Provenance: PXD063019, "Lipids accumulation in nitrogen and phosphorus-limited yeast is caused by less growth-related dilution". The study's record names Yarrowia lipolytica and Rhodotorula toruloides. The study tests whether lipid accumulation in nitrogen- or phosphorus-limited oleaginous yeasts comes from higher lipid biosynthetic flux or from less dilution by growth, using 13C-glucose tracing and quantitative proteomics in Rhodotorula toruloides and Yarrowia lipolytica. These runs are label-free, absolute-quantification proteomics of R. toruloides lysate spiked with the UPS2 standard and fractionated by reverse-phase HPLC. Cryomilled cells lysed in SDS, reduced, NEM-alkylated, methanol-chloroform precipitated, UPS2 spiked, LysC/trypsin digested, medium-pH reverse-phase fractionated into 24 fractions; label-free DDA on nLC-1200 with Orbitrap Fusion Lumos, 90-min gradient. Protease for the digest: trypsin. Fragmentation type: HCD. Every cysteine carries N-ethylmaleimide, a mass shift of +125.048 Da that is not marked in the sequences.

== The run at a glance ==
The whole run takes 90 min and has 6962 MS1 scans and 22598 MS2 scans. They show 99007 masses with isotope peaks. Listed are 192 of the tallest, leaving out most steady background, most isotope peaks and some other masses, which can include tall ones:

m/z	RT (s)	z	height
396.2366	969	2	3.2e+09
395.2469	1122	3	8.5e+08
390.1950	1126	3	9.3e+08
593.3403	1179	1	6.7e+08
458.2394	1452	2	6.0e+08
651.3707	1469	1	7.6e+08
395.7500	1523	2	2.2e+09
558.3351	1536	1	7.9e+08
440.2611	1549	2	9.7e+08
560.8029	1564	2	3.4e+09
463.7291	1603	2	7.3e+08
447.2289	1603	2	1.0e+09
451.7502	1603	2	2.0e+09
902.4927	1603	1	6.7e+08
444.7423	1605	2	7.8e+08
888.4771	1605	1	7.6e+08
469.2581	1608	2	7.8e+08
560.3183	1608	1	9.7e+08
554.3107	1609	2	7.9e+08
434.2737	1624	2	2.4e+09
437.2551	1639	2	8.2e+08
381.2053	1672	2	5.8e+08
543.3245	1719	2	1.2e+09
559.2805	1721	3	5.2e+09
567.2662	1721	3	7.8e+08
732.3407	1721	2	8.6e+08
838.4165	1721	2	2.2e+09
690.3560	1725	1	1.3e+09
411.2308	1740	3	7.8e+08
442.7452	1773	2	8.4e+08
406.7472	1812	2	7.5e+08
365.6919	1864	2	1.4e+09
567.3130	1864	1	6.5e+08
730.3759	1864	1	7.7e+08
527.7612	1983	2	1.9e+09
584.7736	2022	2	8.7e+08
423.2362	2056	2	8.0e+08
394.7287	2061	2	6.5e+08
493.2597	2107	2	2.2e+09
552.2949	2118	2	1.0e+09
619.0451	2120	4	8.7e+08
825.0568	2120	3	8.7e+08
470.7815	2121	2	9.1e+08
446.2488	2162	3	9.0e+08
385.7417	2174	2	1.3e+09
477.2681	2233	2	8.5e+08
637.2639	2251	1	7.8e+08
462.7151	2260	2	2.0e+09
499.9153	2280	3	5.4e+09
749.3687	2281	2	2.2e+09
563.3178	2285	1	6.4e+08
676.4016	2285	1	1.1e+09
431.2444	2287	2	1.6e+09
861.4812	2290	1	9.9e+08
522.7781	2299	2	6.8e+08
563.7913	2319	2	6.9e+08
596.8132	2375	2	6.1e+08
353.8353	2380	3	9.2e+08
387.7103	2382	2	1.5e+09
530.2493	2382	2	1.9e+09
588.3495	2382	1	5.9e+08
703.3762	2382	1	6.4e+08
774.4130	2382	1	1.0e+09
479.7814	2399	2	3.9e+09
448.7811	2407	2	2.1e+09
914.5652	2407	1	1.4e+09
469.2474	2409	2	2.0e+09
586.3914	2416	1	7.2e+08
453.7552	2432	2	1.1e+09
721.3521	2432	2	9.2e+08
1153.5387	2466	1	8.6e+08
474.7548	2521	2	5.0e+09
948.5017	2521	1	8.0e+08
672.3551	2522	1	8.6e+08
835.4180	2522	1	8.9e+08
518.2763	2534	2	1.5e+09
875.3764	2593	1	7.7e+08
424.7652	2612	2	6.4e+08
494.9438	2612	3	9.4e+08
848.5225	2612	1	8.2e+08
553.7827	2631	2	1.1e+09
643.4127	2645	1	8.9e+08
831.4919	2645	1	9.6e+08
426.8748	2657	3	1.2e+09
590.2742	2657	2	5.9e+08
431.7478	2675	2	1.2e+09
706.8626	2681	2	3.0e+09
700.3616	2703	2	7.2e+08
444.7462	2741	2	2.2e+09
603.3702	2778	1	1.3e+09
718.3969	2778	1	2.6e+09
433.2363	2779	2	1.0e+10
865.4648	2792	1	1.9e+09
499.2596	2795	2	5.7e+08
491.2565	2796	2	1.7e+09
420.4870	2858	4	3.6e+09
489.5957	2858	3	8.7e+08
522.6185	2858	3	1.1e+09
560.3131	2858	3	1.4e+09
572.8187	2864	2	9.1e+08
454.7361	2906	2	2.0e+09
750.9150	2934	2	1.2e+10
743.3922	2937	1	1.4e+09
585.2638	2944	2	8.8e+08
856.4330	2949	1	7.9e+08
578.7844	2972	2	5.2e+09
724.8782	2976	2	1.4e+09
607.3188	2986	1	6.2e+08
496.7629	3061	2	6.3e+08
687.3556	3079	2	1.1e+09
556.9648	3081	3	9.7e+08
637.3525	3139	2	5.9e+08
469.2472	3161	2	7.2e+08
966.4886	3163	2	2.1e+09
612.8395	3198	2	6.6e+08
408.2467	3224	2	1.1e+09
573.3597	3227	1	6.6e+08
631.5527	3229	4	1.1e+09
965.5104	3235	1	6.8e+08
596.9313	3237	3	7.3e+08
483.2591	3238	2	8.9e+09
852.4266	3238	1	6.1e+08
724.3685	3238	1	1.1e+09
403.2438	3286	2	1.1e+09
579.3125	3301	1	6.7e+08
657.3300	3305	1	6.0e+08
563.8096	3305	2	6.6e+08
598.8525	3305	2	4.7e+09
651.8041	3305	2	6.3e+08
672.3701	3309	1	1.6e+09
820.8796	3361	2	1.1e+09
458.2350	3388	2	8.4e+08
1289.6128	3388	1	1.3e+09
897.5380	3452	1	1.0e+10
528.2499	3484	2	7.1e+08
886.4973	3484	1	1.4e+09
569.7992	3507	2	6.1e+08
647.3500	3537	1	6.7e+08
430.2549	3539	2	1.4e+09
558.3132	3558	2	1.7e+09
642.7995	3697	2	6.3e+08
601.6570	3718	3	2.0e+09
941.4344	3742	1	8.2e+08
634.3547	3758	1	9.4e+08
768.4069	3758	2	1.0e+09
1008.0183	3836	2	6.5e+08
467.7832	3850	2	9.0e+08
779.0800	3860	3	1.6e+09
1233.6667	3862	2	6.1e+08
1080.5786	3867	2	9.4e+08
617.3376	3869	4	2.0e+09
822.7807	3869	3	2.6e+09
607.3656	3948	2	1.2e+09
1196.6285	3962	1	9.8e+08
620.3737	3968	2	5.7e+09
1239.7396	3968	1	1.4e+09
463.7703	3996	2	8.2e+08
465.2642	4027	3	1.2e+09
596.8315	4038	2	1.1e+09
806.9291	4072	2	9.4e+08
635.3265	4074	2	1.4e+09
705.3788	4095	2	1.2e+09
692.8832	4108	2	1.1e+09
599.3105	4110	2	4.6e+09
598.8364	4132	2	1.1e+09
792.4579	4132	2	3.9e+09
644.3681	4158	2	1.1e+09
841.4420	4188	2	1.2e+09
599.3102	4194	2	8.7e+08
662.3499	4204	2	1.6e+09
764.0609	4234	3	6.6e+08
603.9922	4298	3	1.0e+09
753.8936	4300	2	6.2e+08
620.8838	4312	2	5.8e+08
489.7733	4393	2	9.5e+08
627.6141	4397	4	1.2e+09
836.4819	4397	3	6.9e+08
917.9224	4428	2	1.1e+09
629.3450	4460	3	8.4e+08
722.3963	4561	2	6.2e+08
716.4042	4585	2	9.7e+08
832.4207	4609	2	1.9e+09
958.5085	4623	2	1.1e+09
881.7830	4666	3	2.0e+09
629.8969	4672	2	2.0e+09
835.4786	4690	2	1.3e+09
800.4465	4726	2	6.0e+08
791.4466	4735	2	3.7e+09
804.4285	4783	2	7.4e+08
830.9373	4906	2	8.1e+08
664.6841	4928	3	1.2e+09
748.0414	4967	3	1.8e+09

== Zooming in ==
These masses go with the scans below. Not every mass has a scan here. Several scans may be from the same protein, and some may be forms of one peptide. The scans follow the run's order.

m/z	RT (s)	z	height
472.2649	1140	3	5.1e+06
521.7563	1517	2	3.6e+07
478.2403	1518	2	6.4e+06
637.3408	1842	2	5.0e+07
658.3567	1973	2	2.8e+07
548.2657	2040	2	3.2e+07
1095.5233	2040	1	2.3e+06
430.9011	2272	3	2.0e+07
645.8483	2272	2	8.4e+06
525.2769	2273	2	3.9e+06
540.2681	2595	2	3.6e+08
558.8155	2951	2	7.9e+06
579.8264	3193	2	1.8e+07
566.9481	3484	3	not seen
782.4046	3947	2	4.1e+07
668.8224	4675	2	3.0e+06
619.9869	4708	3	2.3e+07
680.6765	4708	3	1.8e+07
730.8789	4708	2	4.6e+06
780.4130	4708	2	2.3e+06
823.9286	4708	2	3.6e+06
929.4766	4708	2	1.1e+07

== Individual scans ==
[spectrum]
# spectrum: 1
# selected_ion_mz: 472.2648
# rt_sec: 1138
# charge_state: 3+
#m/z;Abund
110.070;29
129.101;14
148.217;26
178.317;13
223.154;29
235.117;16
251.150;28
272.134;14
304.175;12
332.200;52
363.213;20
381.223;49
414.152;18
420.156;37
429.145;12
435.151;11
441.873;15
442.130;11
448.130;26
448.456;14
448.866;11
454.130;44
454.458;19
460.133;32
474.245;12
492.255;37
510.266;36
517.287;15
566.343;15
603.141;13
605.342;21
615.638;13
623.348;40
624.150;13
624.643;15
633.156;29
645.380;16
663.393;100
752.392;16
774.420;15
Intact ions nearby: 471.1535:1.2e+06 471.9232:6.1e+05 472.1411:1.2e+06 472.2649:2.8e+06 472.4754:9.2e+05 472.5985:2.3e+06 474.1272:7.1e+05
Assigned peaks:
* 110.070 = H immonium
* 129.101 = y1-H2O
* 223.154 = a2
* 235.117 = int(PH)
* 251.150 = b2
* 304.175 = b3-H2O
* 332.200 = y6^2
* 363.213 = y3-H2O
* 381.223 = y3
* 492.255 = b5-H2O
* 510.266 = b5
* 517.287 = int(PGKPH)
* 566.343 = y5
* 605.342 = b6-H2O
* 623.348 = b6
* 663.393 = y6
* 752.392 = b7
* 774.420 = y7-H2O
Proposed peptides:
  HIASTLEPGKPHK [firm, 98%]
From: Succinate dehydrogenase [ubiquinone] flavoprotein subunit, mitochondrial (AAT19DRAFT_16281, A0A2T0A2W7)

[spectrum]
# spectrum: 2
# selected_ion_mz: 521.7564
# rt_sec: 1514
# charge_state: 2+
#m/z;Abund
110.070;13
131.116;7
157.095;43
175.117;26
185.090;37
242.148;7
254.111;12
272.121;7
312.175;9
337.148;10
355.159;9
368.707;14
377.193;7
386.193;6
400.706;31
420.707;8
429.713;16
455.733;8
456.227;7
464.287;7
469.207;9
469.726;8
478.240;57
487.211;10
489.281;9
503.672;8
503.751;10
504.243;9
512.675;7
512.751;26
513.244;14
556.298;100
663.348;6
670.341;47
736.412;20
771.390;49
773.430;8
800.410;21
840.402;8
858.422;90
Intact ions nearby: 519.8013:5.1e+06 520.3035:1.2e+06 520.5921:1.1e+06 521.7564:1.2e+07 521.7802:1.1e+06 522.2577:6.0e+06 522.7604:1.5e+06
Assigned peaks:
* 110.070 = H immonium
* 157.095 = a2
* 175.117 = y1
* 185.090 = b2
* 254.111 = b3-H2O
* 272.121 = b3
* 312.175 = y2
* 355.159 = b4-H2O
* 377.193 = y6-H2O^2
* 386.193 = y6^2
* 420.707 = y7-H2O^2
* 429.713 = y7^2
* 469.207 = b5-H2O
* 469.726 = y8-NH3^2
* 478.240 = y8^2
* 487.211 = b5
* 512.751 = precursor-H2O^2
* 513.244 = precursor-NH3^2
* 556.298 = y4
* 670.341 = y5
* 771.390 = y6
* 840.402 = y7-H2O
* 858.422 = y7
Proposed peptides:
  SPSTNPFHR [firm, 99%]
From: Actin cytoskeleton-regulatory complex protein PAN1 (FGENESH: predicted gene_11.110, A0A0K3CLC6)

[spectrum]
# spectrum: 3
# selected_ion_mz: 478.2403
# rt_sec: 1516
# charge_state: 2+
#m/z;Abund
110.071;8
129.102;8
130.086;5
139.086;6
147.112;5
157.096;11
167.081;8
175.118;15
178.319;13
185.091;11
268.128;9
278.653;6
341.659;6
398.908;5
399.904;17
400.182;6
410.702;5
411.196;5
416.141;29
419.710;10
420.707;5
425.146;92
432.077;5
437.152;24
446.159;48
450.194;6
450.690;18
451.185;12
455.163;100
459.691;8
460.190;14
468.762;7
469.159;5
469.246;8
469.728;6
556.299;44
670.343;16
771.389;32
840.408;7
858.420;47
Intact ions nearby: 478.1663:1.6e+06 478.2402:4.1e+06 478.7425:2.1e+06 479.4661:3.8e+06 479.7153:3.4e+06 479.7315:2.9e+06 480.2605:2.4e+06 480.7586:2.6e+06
Compared with scan 2, the neutral mass is about 87.03 Da lighter. The two peak together, so the shorter may have broken off the longer in the ion source. Shared peaks include that scan's y1, y4, y5, y6 and y7. Moved by the same mass: scan 2's b3 to 185.091 (b2 here), b5 to 400.182 (b4 here).
Assigned peaks:
* 110.071 = H immonium
* 157.096 = a2
* 167.081 = b2-H2O
* 175.118 = y1
* 185.091 = b2
* 268.128 = b3-H2O
* 278.653 = y4^2
* 400.182 = b4
* 420.707 = y7-H2O^2
* 469.728 = precursor-NH3^2
* 556.299 = y4
* 670.343 = y5
* 771.389 = y6
* 840.408 = y7-H2O
* 858.420 = y7
Proposed peptides:
  PSTNPFHR [firm, 99%]
From: Actin cytoskeleton-regulatory complex protein PAN1 (FGENESH: predicted gene_11.110, A0A0K3CLC6)

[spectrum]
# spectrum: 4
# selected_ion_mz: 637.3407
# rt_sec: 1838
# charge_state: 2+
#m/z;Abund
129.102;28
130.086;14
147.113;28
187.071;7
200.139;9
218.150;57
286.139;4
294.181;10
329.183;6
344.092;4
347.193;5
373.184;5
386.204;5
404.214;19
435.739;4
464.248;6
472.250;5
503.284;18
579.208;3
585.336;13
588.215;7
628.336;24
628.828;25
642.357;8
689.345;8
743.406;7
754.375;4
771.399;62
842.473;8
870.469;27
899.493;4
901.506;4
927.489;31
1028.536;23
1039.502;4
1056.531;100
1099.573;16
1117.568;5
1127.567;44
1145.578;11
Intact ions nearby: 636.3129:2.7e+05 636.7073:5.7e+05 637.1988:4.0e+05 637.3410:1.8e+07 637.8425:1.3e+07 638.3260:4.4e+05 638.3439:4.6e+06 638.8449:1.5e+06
Assigned peaks:
* 129.102 = y1-H2O
* 130.086 = y1-NH3
* 147.113 = y1
* 187.071 = int(GE)
* 200.139 = y2-H2O
* 218.150 = y2
* 286.139 = int(GEV)
* 329.183 = y3-H2O
* 347.193 = y3
* 373.184 = b3
* 386.204 = b7^2
* 404.214 = y4
* 435.739 = b8^2
* 464.248 = b9^2
* 472.250 = b4
* 503.284 = y5
* 585.336 = b5
* 628.336 = precursor-H2O^2
* 628.828 = precursor-NH3^2
* 642.357 = b6
* 689.345 = y7
* 743.406 = a7
* 754.375 = b7-NH3
* 771.399 = b7
* 842.473 = a8
* 870.469 = b8
* 899.493 = a9
* 901.506 = y9
* 927.489 = b9
* 1028.536 = a10
* 1039.502 = b10-NH3
* 1056.531 = b10
* 1099.573 = y11-H2O
* 1117.568 = y11
* 1127.567 = b11
Proposed peptides:
  RSEVLGEVGEAK [firm, 99%]
From: Probable cytosolic iron-sulfur protein assembly protein 1 (FGENESH: predicted gene_3.421, A0A0K3C8P4)

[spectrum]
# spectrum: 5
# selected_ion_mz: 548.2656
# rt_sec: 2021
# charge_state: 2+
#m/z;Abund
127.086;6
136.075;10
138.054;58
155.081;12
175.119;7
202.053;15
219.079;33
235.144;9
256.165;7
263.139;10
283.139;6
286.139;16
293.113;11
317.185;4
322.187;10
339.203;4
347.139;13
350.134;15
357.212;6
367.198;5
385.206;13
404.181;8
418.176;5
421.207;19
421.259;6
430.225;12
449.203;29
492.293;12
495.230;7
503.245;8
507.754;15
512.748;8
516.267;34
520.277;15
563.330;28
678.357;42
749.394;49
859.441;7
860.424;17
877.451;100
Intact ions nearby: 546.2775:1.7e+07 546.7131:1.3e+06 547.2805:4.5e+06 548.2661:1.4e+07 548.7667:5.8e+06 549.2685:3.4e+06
Assigned peaks:
* 155.081 = b2-CH4SO
* 175.119 = y1
* 219.079 = b2
* 283.139 = b3-CH4SO
* 322.187 = y2
* 347.139 = b3
* 418.176 = b4
* 421.259 = y3
* 430.225 = y8-H2O^2
* 492.293 = y4
* 512.748 = y9^2
* 516.267 = precursor-CH4SO^2
* 563.330 = y5
* 678.357 = y6
* 749.394 = y7
* 859.441 = y8-H2O
* 860.424 = y8-NH3
* 877.451 = y8
Proposed peptides:
  AM[Oxidation]QADAAVFR [firm, 99%]
From: Succinate dehydrogenase [ubiquinone] flavoprotein subunit, mitochondrial (AAT19DRAFT_16281, A0A2T0A2W7)

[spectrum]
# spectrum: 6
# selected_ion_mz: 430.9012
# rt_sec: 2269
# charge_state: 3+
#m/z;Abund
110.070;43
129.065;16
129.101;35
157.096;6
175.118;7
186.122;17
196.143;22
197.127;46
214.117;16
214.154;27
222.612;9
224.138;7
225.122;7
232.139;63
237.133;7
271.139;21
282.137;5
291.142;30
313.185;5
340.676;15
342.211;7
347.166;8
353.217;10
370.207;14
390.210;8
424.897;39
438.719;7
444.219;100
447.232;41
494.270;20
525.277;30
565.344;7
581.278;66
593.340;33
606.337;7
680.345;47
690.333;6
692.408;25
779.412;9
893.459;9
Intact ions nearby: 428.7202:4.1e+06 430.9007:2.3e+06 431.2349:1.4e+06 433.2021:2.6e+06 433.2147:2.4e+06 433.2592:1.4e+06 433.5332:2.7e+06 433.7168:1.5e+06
Assigned peaks:
* 110.070 = H immonium
* 129.101 = int(GV-CO)
* 157.096 = int(GV)
* 175.118 = y1
* 186.122 = int(VN-CO)
* 214.117 = int(VN)
* 214.154 = a2
* 222.612 = y4^2
* 224.138 = b2-H2O
* 225.122 = b2-NH3
* 232.139 = y2
* 237.133 = int(VH)
* 271.139 = int(GVN)
* 282.137 = y5-H2O^2
* 291.142 = y5^2
* 313.185 = int(VNV)
* 340.676 = y6^2
* 347.166 = y3
* 370.207 = int(GVNV)
* 390.210 = y7^2
* 424.897 = precursor-H2O^3
* 438.719 = y8-NH3^2
* 444.219 = y4
* 447.232 = y8^2
* 494.270 = b5-H2O
* 525.277 = y10^2
* 581.278 = y5
* 593.340 = b6-H2O
* 680.345 = y6
* 692.408 = b7-H2O
* 779.412 = y7
* 893.459 = y8
Proposed peptides:
  QIGVNVVHPDGR [firm, 99%]
From: Pseudouridine synthase (AAT19DRAFT_12663, A0A2T0AGX4)

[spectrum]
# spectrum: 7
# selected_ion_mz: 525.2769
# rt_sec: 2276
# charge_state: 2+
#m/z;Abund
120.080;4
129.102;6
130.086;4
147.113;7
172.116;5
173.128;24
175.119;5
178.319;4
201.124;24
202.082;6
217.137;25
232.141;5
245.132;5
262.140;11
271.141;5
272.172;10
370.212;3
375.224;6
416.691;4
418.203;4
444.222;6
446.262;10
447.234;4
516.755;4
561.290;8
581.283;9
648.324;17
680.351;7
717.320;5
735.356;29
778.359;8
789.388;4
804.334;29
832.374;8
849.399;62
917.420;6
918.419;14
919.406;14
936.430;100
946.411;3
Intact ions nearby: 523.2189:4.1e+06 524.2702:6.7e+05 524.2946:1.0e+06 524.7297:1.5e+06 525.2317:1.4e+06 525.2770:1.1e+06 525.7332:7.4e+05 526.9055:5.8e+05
Relative to scan 6, the neutral mass is about 241.14 Da lighter. The two peak together, so the shorter may have broken off the longer in the ion source. Recurring here: that scan's y1, y2, y4, y5, y6 and y8^2.
Assigned peaks:
* 129.102 = a2
* 175.119 = y1
* 232.141 = y2
* 271.141 = b3
* 370.212 = b4
* 444.222 = y4
* 447.234 = y8^2
* 581.283 = y5
* 680.351 = y6
Proposed peptides:
  GVNVVHPDGR [good, 90%]
From: Pseudouridine synthase (AAT19DRAFT_12663, A0A2T0AGX4)

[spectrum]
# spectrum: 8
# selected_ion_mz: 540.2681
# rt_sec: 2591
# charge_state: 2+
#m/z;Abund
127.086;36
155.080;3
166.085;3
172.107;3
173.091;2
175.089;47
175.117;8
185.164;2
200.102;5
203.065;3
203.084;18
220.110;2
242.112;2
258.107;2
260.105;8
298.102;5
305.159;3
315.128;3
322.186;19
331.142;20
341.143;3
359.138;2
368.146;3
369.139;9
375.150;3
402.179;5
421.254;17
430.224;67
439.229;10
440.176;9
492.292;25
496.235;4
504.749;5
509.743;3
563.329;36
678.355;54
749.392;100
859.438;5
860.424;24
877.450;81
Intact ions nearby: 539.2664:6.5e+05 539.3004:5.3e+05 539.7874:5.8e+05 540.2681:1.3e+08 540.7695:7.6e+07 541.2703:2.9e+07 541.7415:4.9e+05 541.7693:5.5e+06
Against scan 5, this peptide measures about 15.99 Da lighter. Shared peaks include that scan's y1, y2, y3, y4, y5, y6, y7 and y8. Moved by the same mass, divided by the ion's charge: that scan's b2 to 203.084, b3 to 331.142, b4 to 402.179, y9^2 to 504.749.
Assigned peaks:
* 172.107 = int(QA-CO)
* 175.089 = a2
* 175.117 = y1
* 200.102 = int(QA)
* 203.084 = b2
* 258.107 = int(ADA)
* 260.105 = int(MQ)
* 305.159 = y2-NH3
* 315.128 = int(QAD)
* 322.186 = y2
* 331.142 = b3
* 402.179 = b4
* 421.254 = y3
* 430.224 = y8-H2O^2
* 439.229 = y8^2
* 492.292 = y4
* 496.235 = y9-NH3^2
* 504.749 = y9^2
* 563.329 = y5
* 678.355 = y6
* 749.392 = y7
* 859.438 = y8-H2O
* 860.424 = y8-NH3
* 877.450 = y8
Proposed peptides:
  AMQADAAVFR [firm, 99%]
From: Succinate dehydrogenase [ubiquinone] flavoprotein subunit, mitochondrial (AAT19DRAFT_16281, A0A2T0A2W7)

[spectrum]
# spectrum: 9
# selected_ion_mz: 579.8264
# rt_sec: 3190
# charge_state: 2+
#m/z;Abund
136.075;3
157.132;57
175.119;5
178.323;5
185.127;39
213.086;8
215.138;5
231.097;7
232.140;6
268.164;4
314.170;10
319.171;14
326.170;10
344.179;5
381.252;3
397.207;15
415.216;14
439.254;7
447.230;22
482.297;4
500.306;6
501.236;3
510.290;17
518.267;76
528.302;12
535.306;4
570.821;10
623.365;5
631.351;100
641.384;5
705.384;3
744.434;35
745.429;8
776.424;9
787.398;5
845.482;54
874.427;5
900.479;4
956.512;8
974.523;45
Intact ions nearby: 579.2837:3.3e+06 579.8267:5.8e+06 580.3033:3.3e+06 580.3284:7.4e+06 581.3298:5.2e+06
Assigned peaks:
* 157.132 = a2
* 175.119 = y1
* 185.127 = b2
* 213.086 = int(ET-H2O)
* 215.138 = int(TL)
* 231.097 = int(ET)
* 232.140 = y2
* 314.170 = b3
* 319.171 = y3
* 326.170 = int(LET-H2O)
* 344.179 = int(LET)
* 397.207 = b4-H2O
* 415.216 = b4
* 447.230 = y4
* 500.306 = a5
* 501.236 = y5-NH3
* 510.290 = b5-H2O
* 518.267 = y5
* 528.302 = b5
* 535.306 = y10-H2O^2
* 570.821 = precursor-H2O^2
* 631.351 = y6
* 641.384 = b6
* 744.434 = y7
* 845.482 = y8
* 956.512 = y9-H2O
* 974.523 = y9
Proposed peptides:
  ALETLLAQSGR [firm, 99%]
From: BY PROTMAP: gi|342319154|gb|EGU11104.1| RNA binding protein [Rhodotorula glutinis ATCC 204091] (FGENESH: predicted gene_10.308, A0A0K3CMB0)

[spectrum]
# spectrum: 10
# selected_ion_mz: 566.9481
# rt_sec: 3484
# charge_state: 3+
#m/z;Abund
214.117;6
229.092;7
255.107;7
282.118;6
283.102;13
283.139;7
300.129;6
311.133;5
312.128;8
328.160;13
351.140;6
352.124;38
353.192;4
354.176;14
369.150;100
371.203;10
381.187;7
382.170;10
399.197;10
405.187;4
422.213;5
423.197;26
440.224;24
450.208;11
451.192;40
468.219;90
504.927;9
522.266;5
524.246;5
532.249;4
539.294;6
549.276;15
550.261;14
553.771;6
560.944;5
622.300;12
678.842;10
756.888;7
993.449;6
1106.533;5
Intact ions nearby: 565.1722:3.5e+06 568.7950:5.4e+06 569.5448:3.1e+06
Assigned peaks:
* 504.927 = y13^3
* 524.246 = y4
* 553.771 = y9^2
* 560.944 = precursor-H2O^3
* 622.300 = y10^2
* 678.842 = y11^2
* 756.888 = y13^2
* 993.449 = y8
* 1106.533 = y9
Proposed peptides:
  ADGVIHLAFNHDFSR [good, 90%]
From: NAD-dependent epimerase/dehydratase (FGENESH: predicted gene_10.261, A0A0K3CKS5)

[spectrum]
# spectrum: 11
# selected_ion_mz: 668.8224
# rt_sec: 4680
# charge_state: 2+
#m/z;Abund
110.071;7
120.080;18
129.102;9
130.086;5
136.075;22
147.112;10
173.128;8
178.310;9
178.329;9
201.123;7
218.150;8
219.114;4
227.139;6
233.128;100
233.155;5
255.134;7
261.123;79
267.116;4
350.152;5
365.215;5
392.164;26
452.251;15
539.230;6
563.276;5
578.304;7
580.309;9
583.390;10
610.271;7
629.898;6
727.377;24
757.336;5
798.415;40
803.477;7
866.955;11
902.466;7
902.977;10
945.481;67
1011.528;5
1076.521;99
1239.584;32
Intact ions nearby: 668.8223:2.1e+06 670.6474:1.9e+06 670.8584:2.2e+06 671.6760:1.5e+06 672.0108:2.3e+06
Assigned peaks:
* 120.080 = F immonium
* 129.102 = y1-H2O
* 130.086 = y1-NH3
* 136.075 = Y immonium
* 147.112 = y1
* 201.123 = y2-NH3
* 218.150 = y2
* 219.114 = int(FA)
* 233.128 = a2
* 261.123 = b2
* 350.152 = int(MFA)
* 365.215 = y3
* 392.164 = b3
* 452.251 = y4
* 539.230 = b4
* 563.276 = y5-NH3
* 580.309 = y5
* 610.271 = b5
* 727.377 = y6
* 757.336 = b6
* 798.415 = y7
* 945.481 = y8
* 1076.521 = y9
* 1239.584 = y10
Proposed peptides:
  PYMFAFQSFAK [firm, 99%]
From: Pseudouridine synthase (AAT19DRAFT_12663, A0A2T0AGX4)

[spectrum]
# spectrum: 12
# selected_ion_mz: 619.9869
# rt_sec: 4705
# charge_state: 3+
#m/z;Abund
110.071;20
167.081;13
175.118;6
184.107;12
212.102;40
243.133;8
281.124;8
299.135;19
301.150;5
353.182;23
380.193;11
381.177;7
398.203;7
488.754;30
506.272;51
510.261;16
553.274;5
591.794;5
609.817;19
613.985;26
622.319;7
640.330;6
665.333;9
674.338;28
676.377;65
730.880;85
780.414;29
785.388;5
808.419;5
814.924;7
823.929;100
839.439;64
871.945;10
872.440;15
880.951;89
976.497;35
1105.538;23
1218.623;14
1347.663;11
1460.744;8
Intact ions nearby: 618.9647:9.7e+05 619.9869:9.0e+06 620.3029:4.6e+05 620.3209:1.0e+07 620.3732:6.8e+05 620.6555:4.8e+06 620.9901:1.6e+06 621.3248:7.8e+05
Assigned peaks:
* 110.071 = H immonium
* 175.118 = y1
* 184.107 = a2
* 212.102 = b2
* 243.133 = int(LE)
* 281.124 = b3-H2O
* 299.135 = b3
* 301.150 = int(NSV)
* 380.193 = b4-H2O
* 381.177 = b4-NH3
* 398.203 = b4
* 488.754 = y8^2
* 506.272 = y4
* 510.261 = b9^2
* 553.274 = y9^2
* 591.794 = b10^2
* 609.817 = y10^2
* 613.985 = precursor-H2O^3
* 622.319 = b6-H2O
* 640.330 = b6
* 665.333 = y11-H2O^2
* 674.338 = y11^2
* 676.377 = y6
* 730.880 = y12^2
* 780.414 = y13^2
* 814.924 = y14-H2O^2
* 823.929 = y14^2
* 839.439 = y7
* 871.945 = y15-H2O^2
* 872.440 = y15-NH3^2
* 880.951 = y15^2
* 976.497 = y8
* 1105.538 = y9
* 1218.623 = y10
* 1347.663 = y11
* 1460.744 = y12
Proposed peptides:
  PNSVLELEHYGLPFSR [firm, 99%]
From: Succinate dehydrogenase [ubiquinone] flavoprotein subunit, mitochondrial (AAT19DRAFT_16281, A0A2T0A2W7)

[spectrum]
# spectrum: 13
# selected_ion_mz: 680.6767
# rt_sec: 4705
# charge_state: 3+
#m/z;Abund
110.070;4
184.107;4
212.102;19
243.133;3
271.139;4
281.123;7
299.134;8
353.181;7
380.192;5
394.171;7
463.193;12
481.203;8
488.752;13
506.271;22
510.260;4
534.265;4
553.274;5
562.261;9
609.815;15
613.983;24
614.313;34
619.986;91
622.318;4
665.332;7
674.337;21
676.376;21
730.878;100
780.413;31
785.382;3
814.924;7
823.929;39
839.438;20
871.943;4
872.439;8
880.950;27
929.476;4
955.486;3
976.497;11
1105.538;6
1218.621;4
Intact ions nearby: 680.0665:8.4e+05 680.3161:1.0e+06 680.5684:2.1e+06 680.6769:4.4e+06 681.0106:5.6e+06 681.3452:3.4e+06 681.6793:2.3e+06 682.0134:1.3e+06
Compared with scan 12, this peptide measures about 182.07 Da heavier. The two peak together, so the shorter may have broken off the longer in the ion source. The peaks in common include that scan's y9^2, y10, y10^2, y11^2, y12^2, y13^2, y14^2 and y15^2. Shifted by that mass: scan 12's b2 to 394.171 (b4 here), b3 to 481.203 (b5 here).
Assigned peaks:
* 110.070 = H immonium
* 184.107 = int(PN-CO)
* 212.102 = int(PN)
* 243.133 = int(LE)
* 281.123 = int(PNS-H2O)
* 299.134 = int(PNS)
* 380.192 = int(LEH)
* 394.171 = b4
* 463.193 = b5-H2O
* 481.203 = b5
* 488.752 = y8^2
* 506.271 = y4
* 553.274 = y9^2
* 562.261 = b6-H2O
* 609.815 = y10^2
* 619.986 = y16^3
* 665.332 = y11-H2O^2
* 674.337 = y11^2
* 676.376 = y6
* 730.878 = y12^2
* 780.413 = y13^2
* 814.924 = y14-H2O^2
* 823.929 = y14^2
* 839.438 = y7
* 871.943 = y15-H2O^2
* 872.439 = y15-NH3^2
* 880.950 = y15^2
* 929.476 = y16^2
* 976.497 = y8
* 1105.538 = y9
* 1218.621 = y10
Proposed peptides:
  [Glu->pyro-Glu]-EAPNSVLELEHYGLPFSR [fair, 70%]
From: Succinate dehydrogenase [ubiquinone] flavoprotein subunit, mitochondrial (AAT19DRAFT_16281, A0A2T0A2W7), if the peptide is right

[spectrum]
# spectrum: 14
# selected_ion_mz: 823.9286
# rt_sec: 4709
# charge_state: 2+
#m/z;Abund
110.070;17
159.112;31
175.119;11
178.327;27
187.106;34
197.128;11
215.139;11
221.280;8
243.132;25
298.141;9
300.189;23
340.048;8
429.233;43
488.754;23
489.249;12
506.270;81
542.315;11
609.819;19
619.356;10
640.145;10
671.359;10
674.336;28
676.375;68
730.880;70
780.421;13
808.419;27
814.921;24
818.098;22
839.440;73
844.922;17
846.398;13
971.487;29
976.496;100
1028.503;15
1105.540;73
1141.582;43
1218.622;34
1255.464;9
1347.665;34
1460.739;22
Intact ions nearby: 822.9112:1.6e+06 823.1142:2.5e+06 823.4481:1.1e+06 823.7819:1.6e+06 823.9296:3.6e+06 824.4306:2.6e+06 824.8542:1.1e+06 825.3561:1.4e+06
Relative to scan 12, the neutral mass is about 211.10 Da lighter. The two peak together, so the shorter may have broken off the longer in the ion source. The peaks in common include that scan's y9, y10, y10^2, y11, y11^2, y12, y12^2 and y13^2. Moved by the same mass: scan 12's b4 to 187.106 (b2 here), b6 to 429.233 (b4 here).
Assigned peaks:
* 110.070 = H immonium
* 159.112 = a2
* 175.119 = y1
* 187.106 = b2
* 215.139 = int(LE-CO)
* 243.132 = int(LE)
* 300.189 = b3
* 429.233 = b4
* 488.754 = y8^2
* 489.249 = y4-NH3
* 506.270 = y4
* 542.315 = b5
* 609.819 = y10^2
* 619.356 = y5
* 671.359 = b6
* 674.336 = y11^2
* 676.375 = y6
* 730.880 = y12^2
* 780.421 = y13^2
* 808.419 = b7
* 814.921 = precursor-H2O^2
* 839.440 = y7
* 971.487 = b8
* 976.496 = y8
* 1028.503 = b9
* 1105.540 = y9
* 1141.582 = b10
* 1218.622 = y10
* 1347.665 = y11
* 1460.739 = y12
Proposed peptides:
  SVLELEHYGLPFSR [firm, 99%]
From: Succinate dehydrogenase [ubiquinone] flavoprotein subunit, mitochondrial (AAT19DRAFT_16281, A0A2T0A2W7)

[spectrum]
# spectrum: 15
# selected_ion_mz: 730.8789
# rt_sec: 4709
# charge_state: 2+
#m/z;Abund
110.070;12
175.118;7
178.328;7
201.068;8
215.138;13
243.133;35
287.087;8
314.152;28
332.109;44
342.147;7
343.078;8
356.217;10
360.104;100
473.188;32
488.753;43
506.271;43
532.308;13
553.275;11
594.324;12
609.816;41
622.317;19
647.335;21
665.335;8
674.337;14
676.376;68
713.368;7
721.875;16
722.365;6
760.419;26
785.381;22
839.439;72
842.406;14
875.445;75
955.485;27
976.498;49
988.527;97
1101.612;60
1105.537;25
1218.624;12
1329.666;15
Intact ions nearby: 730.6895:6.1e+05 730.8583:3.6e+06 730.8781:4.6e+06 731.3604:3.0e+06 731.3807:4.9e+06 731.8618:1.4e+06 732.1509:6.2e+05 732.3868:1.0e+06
Compared with scan 14, this peptide measures about 186.10 Da lighter. The two peak together, so the shorter may have broken off the longer in the ion source. The peaks in common include that scan's y6, y7, y8, y8^2, y9, y10, y10^2 and y11^2. Shifted by that mass: that scan's b4 to 243.133 (b2 here), b5 to 356.217 (b3 here), b7 to 622.317 (b5 here), b8 to 785.381 (b6 here), b9 to 842.406 (b7 here).
Assigned peaks:
* 110.070 = H immonium
* 175.118 = y1
* 215.138 = a2
* 243.133 = b2
* 356.217 = b3
* 488.753 = y8^2
* 506.271 = y4
* 553.275 = y9^2
* 594.324 = a5
* 609.816 = y10^2
* 622.317 = b5
* 665.335 = y11-H2O^2
* 674.337 = y11^2
* 676.376 = y6
* 721.875 = precursor-H2O^2
* 722.365 = precursor-NH3^2
* 785.381 = b6
* 839.439 = y7
* 842.406 = b7
* 955.485 = b8
* 976.498 = y8
* 1105.537 = y9
* 1218.624 = y10
* 1329.666 = y11-H2O
Proposed peptides:
  LELEHYGLPFSR [firm, 99%]
From: Succinate dehydrogenase [ubiquinone] flavoprotein subunit, mitochondrial (AAT19DRAFT_16281, A0A2T0A2W7)

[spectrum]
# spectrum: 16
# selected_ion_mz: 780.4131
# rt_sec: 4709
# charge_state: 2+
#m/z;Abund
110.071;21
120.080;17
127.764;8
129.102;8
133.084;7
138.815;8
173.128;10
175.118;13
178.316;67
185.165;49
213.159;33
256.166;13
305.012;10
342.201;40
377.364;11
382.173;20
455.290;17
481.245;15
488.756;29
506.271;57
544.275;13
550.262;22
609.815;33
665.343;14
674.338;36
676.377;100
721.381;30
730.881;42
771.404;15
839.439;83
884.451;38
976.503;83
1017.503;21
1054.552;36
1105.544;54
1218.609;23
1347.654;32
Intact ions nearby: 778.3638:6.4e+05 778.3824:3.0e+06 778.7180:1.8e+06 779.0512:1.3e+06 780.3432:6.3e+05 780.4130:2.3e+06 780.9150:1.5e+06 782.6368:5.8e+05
Against scan 14, the neutral mass is about 87.03 Da lighter. The two peak together, so the shorter may have broken off the longer in the ion source. Shared peaks include scan 14's y8, y8^2, y9, y10, y10^2, y11, y11^2 and y12^2. Shifted by that mass: scan 14's b3 to 213.159 (b2 here), b4 to 342.201 (b3 here), b5 to 455.290 (b4 here), b7 to 721.381 (b6 here), b8 to 884.451 (b7 here).
Assigned peaks:
* 110.071 = H immonium
* 120.080 = F immonium
* 175.118 = y1
* 185.165 = a2
* 213.159 = b2
* 342.201 = b3
* 455.290 = b4
* 488.756 = y8^2
* 506.271 = y4
* 544.275 = y9-H2O^2
* 609.815 = y10^2
* 674.338 = y11^2
* 676.377 = y6
* 721.381 = b6
* 730.881 = y12^2
* 771.404 = precursor-H2O^2
* 839.439 = y7
* 884.451 = b7
* 976.503 = y8
* 1054.552 = b9
* 1105.544 = y9
* 1218.609 = y10
* 1347.654 = y11
Proposed peptides:
  VLELEHYGLPFSR [firm, 99%]
From: Succinate dehydrogenase [ubiquinone] flavoprotein subunit, mitochondrial (AAT19DRAFT_16281, A0A2T0A2W7)

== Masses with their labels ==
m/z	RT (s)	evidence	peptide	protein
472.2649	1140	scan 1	HIASTLEPGKPHK	Succinate dehydrogenase [ubiquinone] flavoprotein subunit, mitochondrial (A0A2T0A2W7)
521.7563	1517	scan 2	SPSTNPFHR	Actin cytoskeleton-regulatory complex protein PAN1 (A0A0K3CLC6)
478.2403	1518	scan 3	PSTNPFHR	Actin cytoskeleton-regulatory complex protein PAN1 (A0A0K3CLC6)
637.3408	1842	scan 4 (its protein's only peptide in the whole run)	RSEVLGEVGEAK	Probable cytosolic iron-sulfur protein assembly protein 1 (A0A0K3C8P4) (rests on one peptide)
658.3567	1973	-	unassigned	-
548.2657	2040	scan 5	AM[Oxidation]QADAAVFR	Succinate dehydrogenase [ubiquinone] flavoprotein subunit, mitochondrial (A0A2T0A2W7)
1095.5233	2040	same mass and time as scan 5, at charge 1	AM[Oxidation]QADAAVFR	Succinate dehydrogenase [ubiquinone] flavoprotein subunit, mitochondrial (A0A2T0A2W7)
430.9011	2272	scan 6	QIGVNVVHPDGR	Pseudouridine synthase (A0A2T0AGX4)
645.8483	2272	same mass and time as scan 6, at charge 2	QIGVNVVHPDGR	Pseudouridine synthase (A0A2T0AGX4)
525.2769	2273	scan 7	GVNVVHPDGR	Pseudouridine synthase (A0A2T0AGX4)
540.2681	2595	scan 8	AMQADAAVFR	Succinate dehydrogenase [ubiquinone] flavoprotein subunit, mitochondrial (A0A2T0A2W7)
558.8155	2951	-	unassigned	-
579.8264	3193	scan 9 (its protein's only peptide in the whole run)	ALETLLAQSGR	BY PROTMAP: gi|342319154|gb|EGU11104.1| RNA binding protein [Rhodotorula glutinis ATCC 204091] (A0A0K3CMB0) (rests on one peptide)
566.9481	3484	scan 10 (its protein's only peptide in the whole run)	ADGVIHLAFNHDFSR	NAD-dependent epimerase/dehydratase (A0A0K3CKS5) (rests on one peptide)
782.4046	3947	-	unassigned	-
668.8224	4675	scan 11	PYMFAFQSFAK	Pseudouridine synthase (A0A2T0AGX4)
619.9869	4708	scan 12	PNSVLELEHYGLPFSR	Succinate dehydrogenase [ubiquinone] flavoprotein subunit, mitochondrial (A0A2T0A2W7)
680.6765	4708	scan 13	[Glu->pyro-Glu]-EAPNSVLELEHYGLPFSR (uncertain)	Succinate dehydrogenase [ubiquinone] flavoprotein subunit, mitochondrial (A0A2T0A2W7), if the peptide is right
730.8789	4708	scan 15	LELEHYGLPFSR	Succinate dehydrogenase [ubiquinone] flavoprotein subunit, mitochondrial (A0A2T0A2W7)
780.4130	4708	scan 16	VLELEHYGLPFSR	Succinate dehydrogenase [ubiquinone] flavoprotein subunit, mitochondrial (A0A2T0A2W7)
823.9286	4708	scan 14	SVLELEHYGLPFSR	Succinate dehydrogenase [ubiquinone] flavoprotein subunit, mitochondrial (A0A2T0A2W7)
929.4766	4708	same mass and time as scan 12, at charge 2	PNSVLELEHYGLPFSR	Succinate dehydrogenase [ubiquinone] flavoprotein subunit, mitochondrial (A0A2T0A2W7)

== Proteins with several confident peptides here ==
- Scans 1, 5, 8, 12, 14, 15 and 16: 6 peptides of Succinate dehydrogenase [ubiquinone] flavoprotein subunit, mitochondrial (AAT19DRAFT_16281, A0A2T0A2W7). These scans cover residues 136-151, 460-472 and 508-517 of its 717 residues. Scan 13 may belong here too.
- Scans 2 and 3: 2 peptides of Actin cytoskeleton-regulatory complex protein PAN1 (FGENESH: predicted gene_11.110, A0A0K3CLC6). These scans cover residues 859-867 of its 1801 residues.
- Scans 6, 7 and 11: 3 peptides of Pseudouridine synthase (AAT19DRAFT_12663, A0A2T0AGX4). These scans cover residues 56-66 and 252-263 of its 540 residues.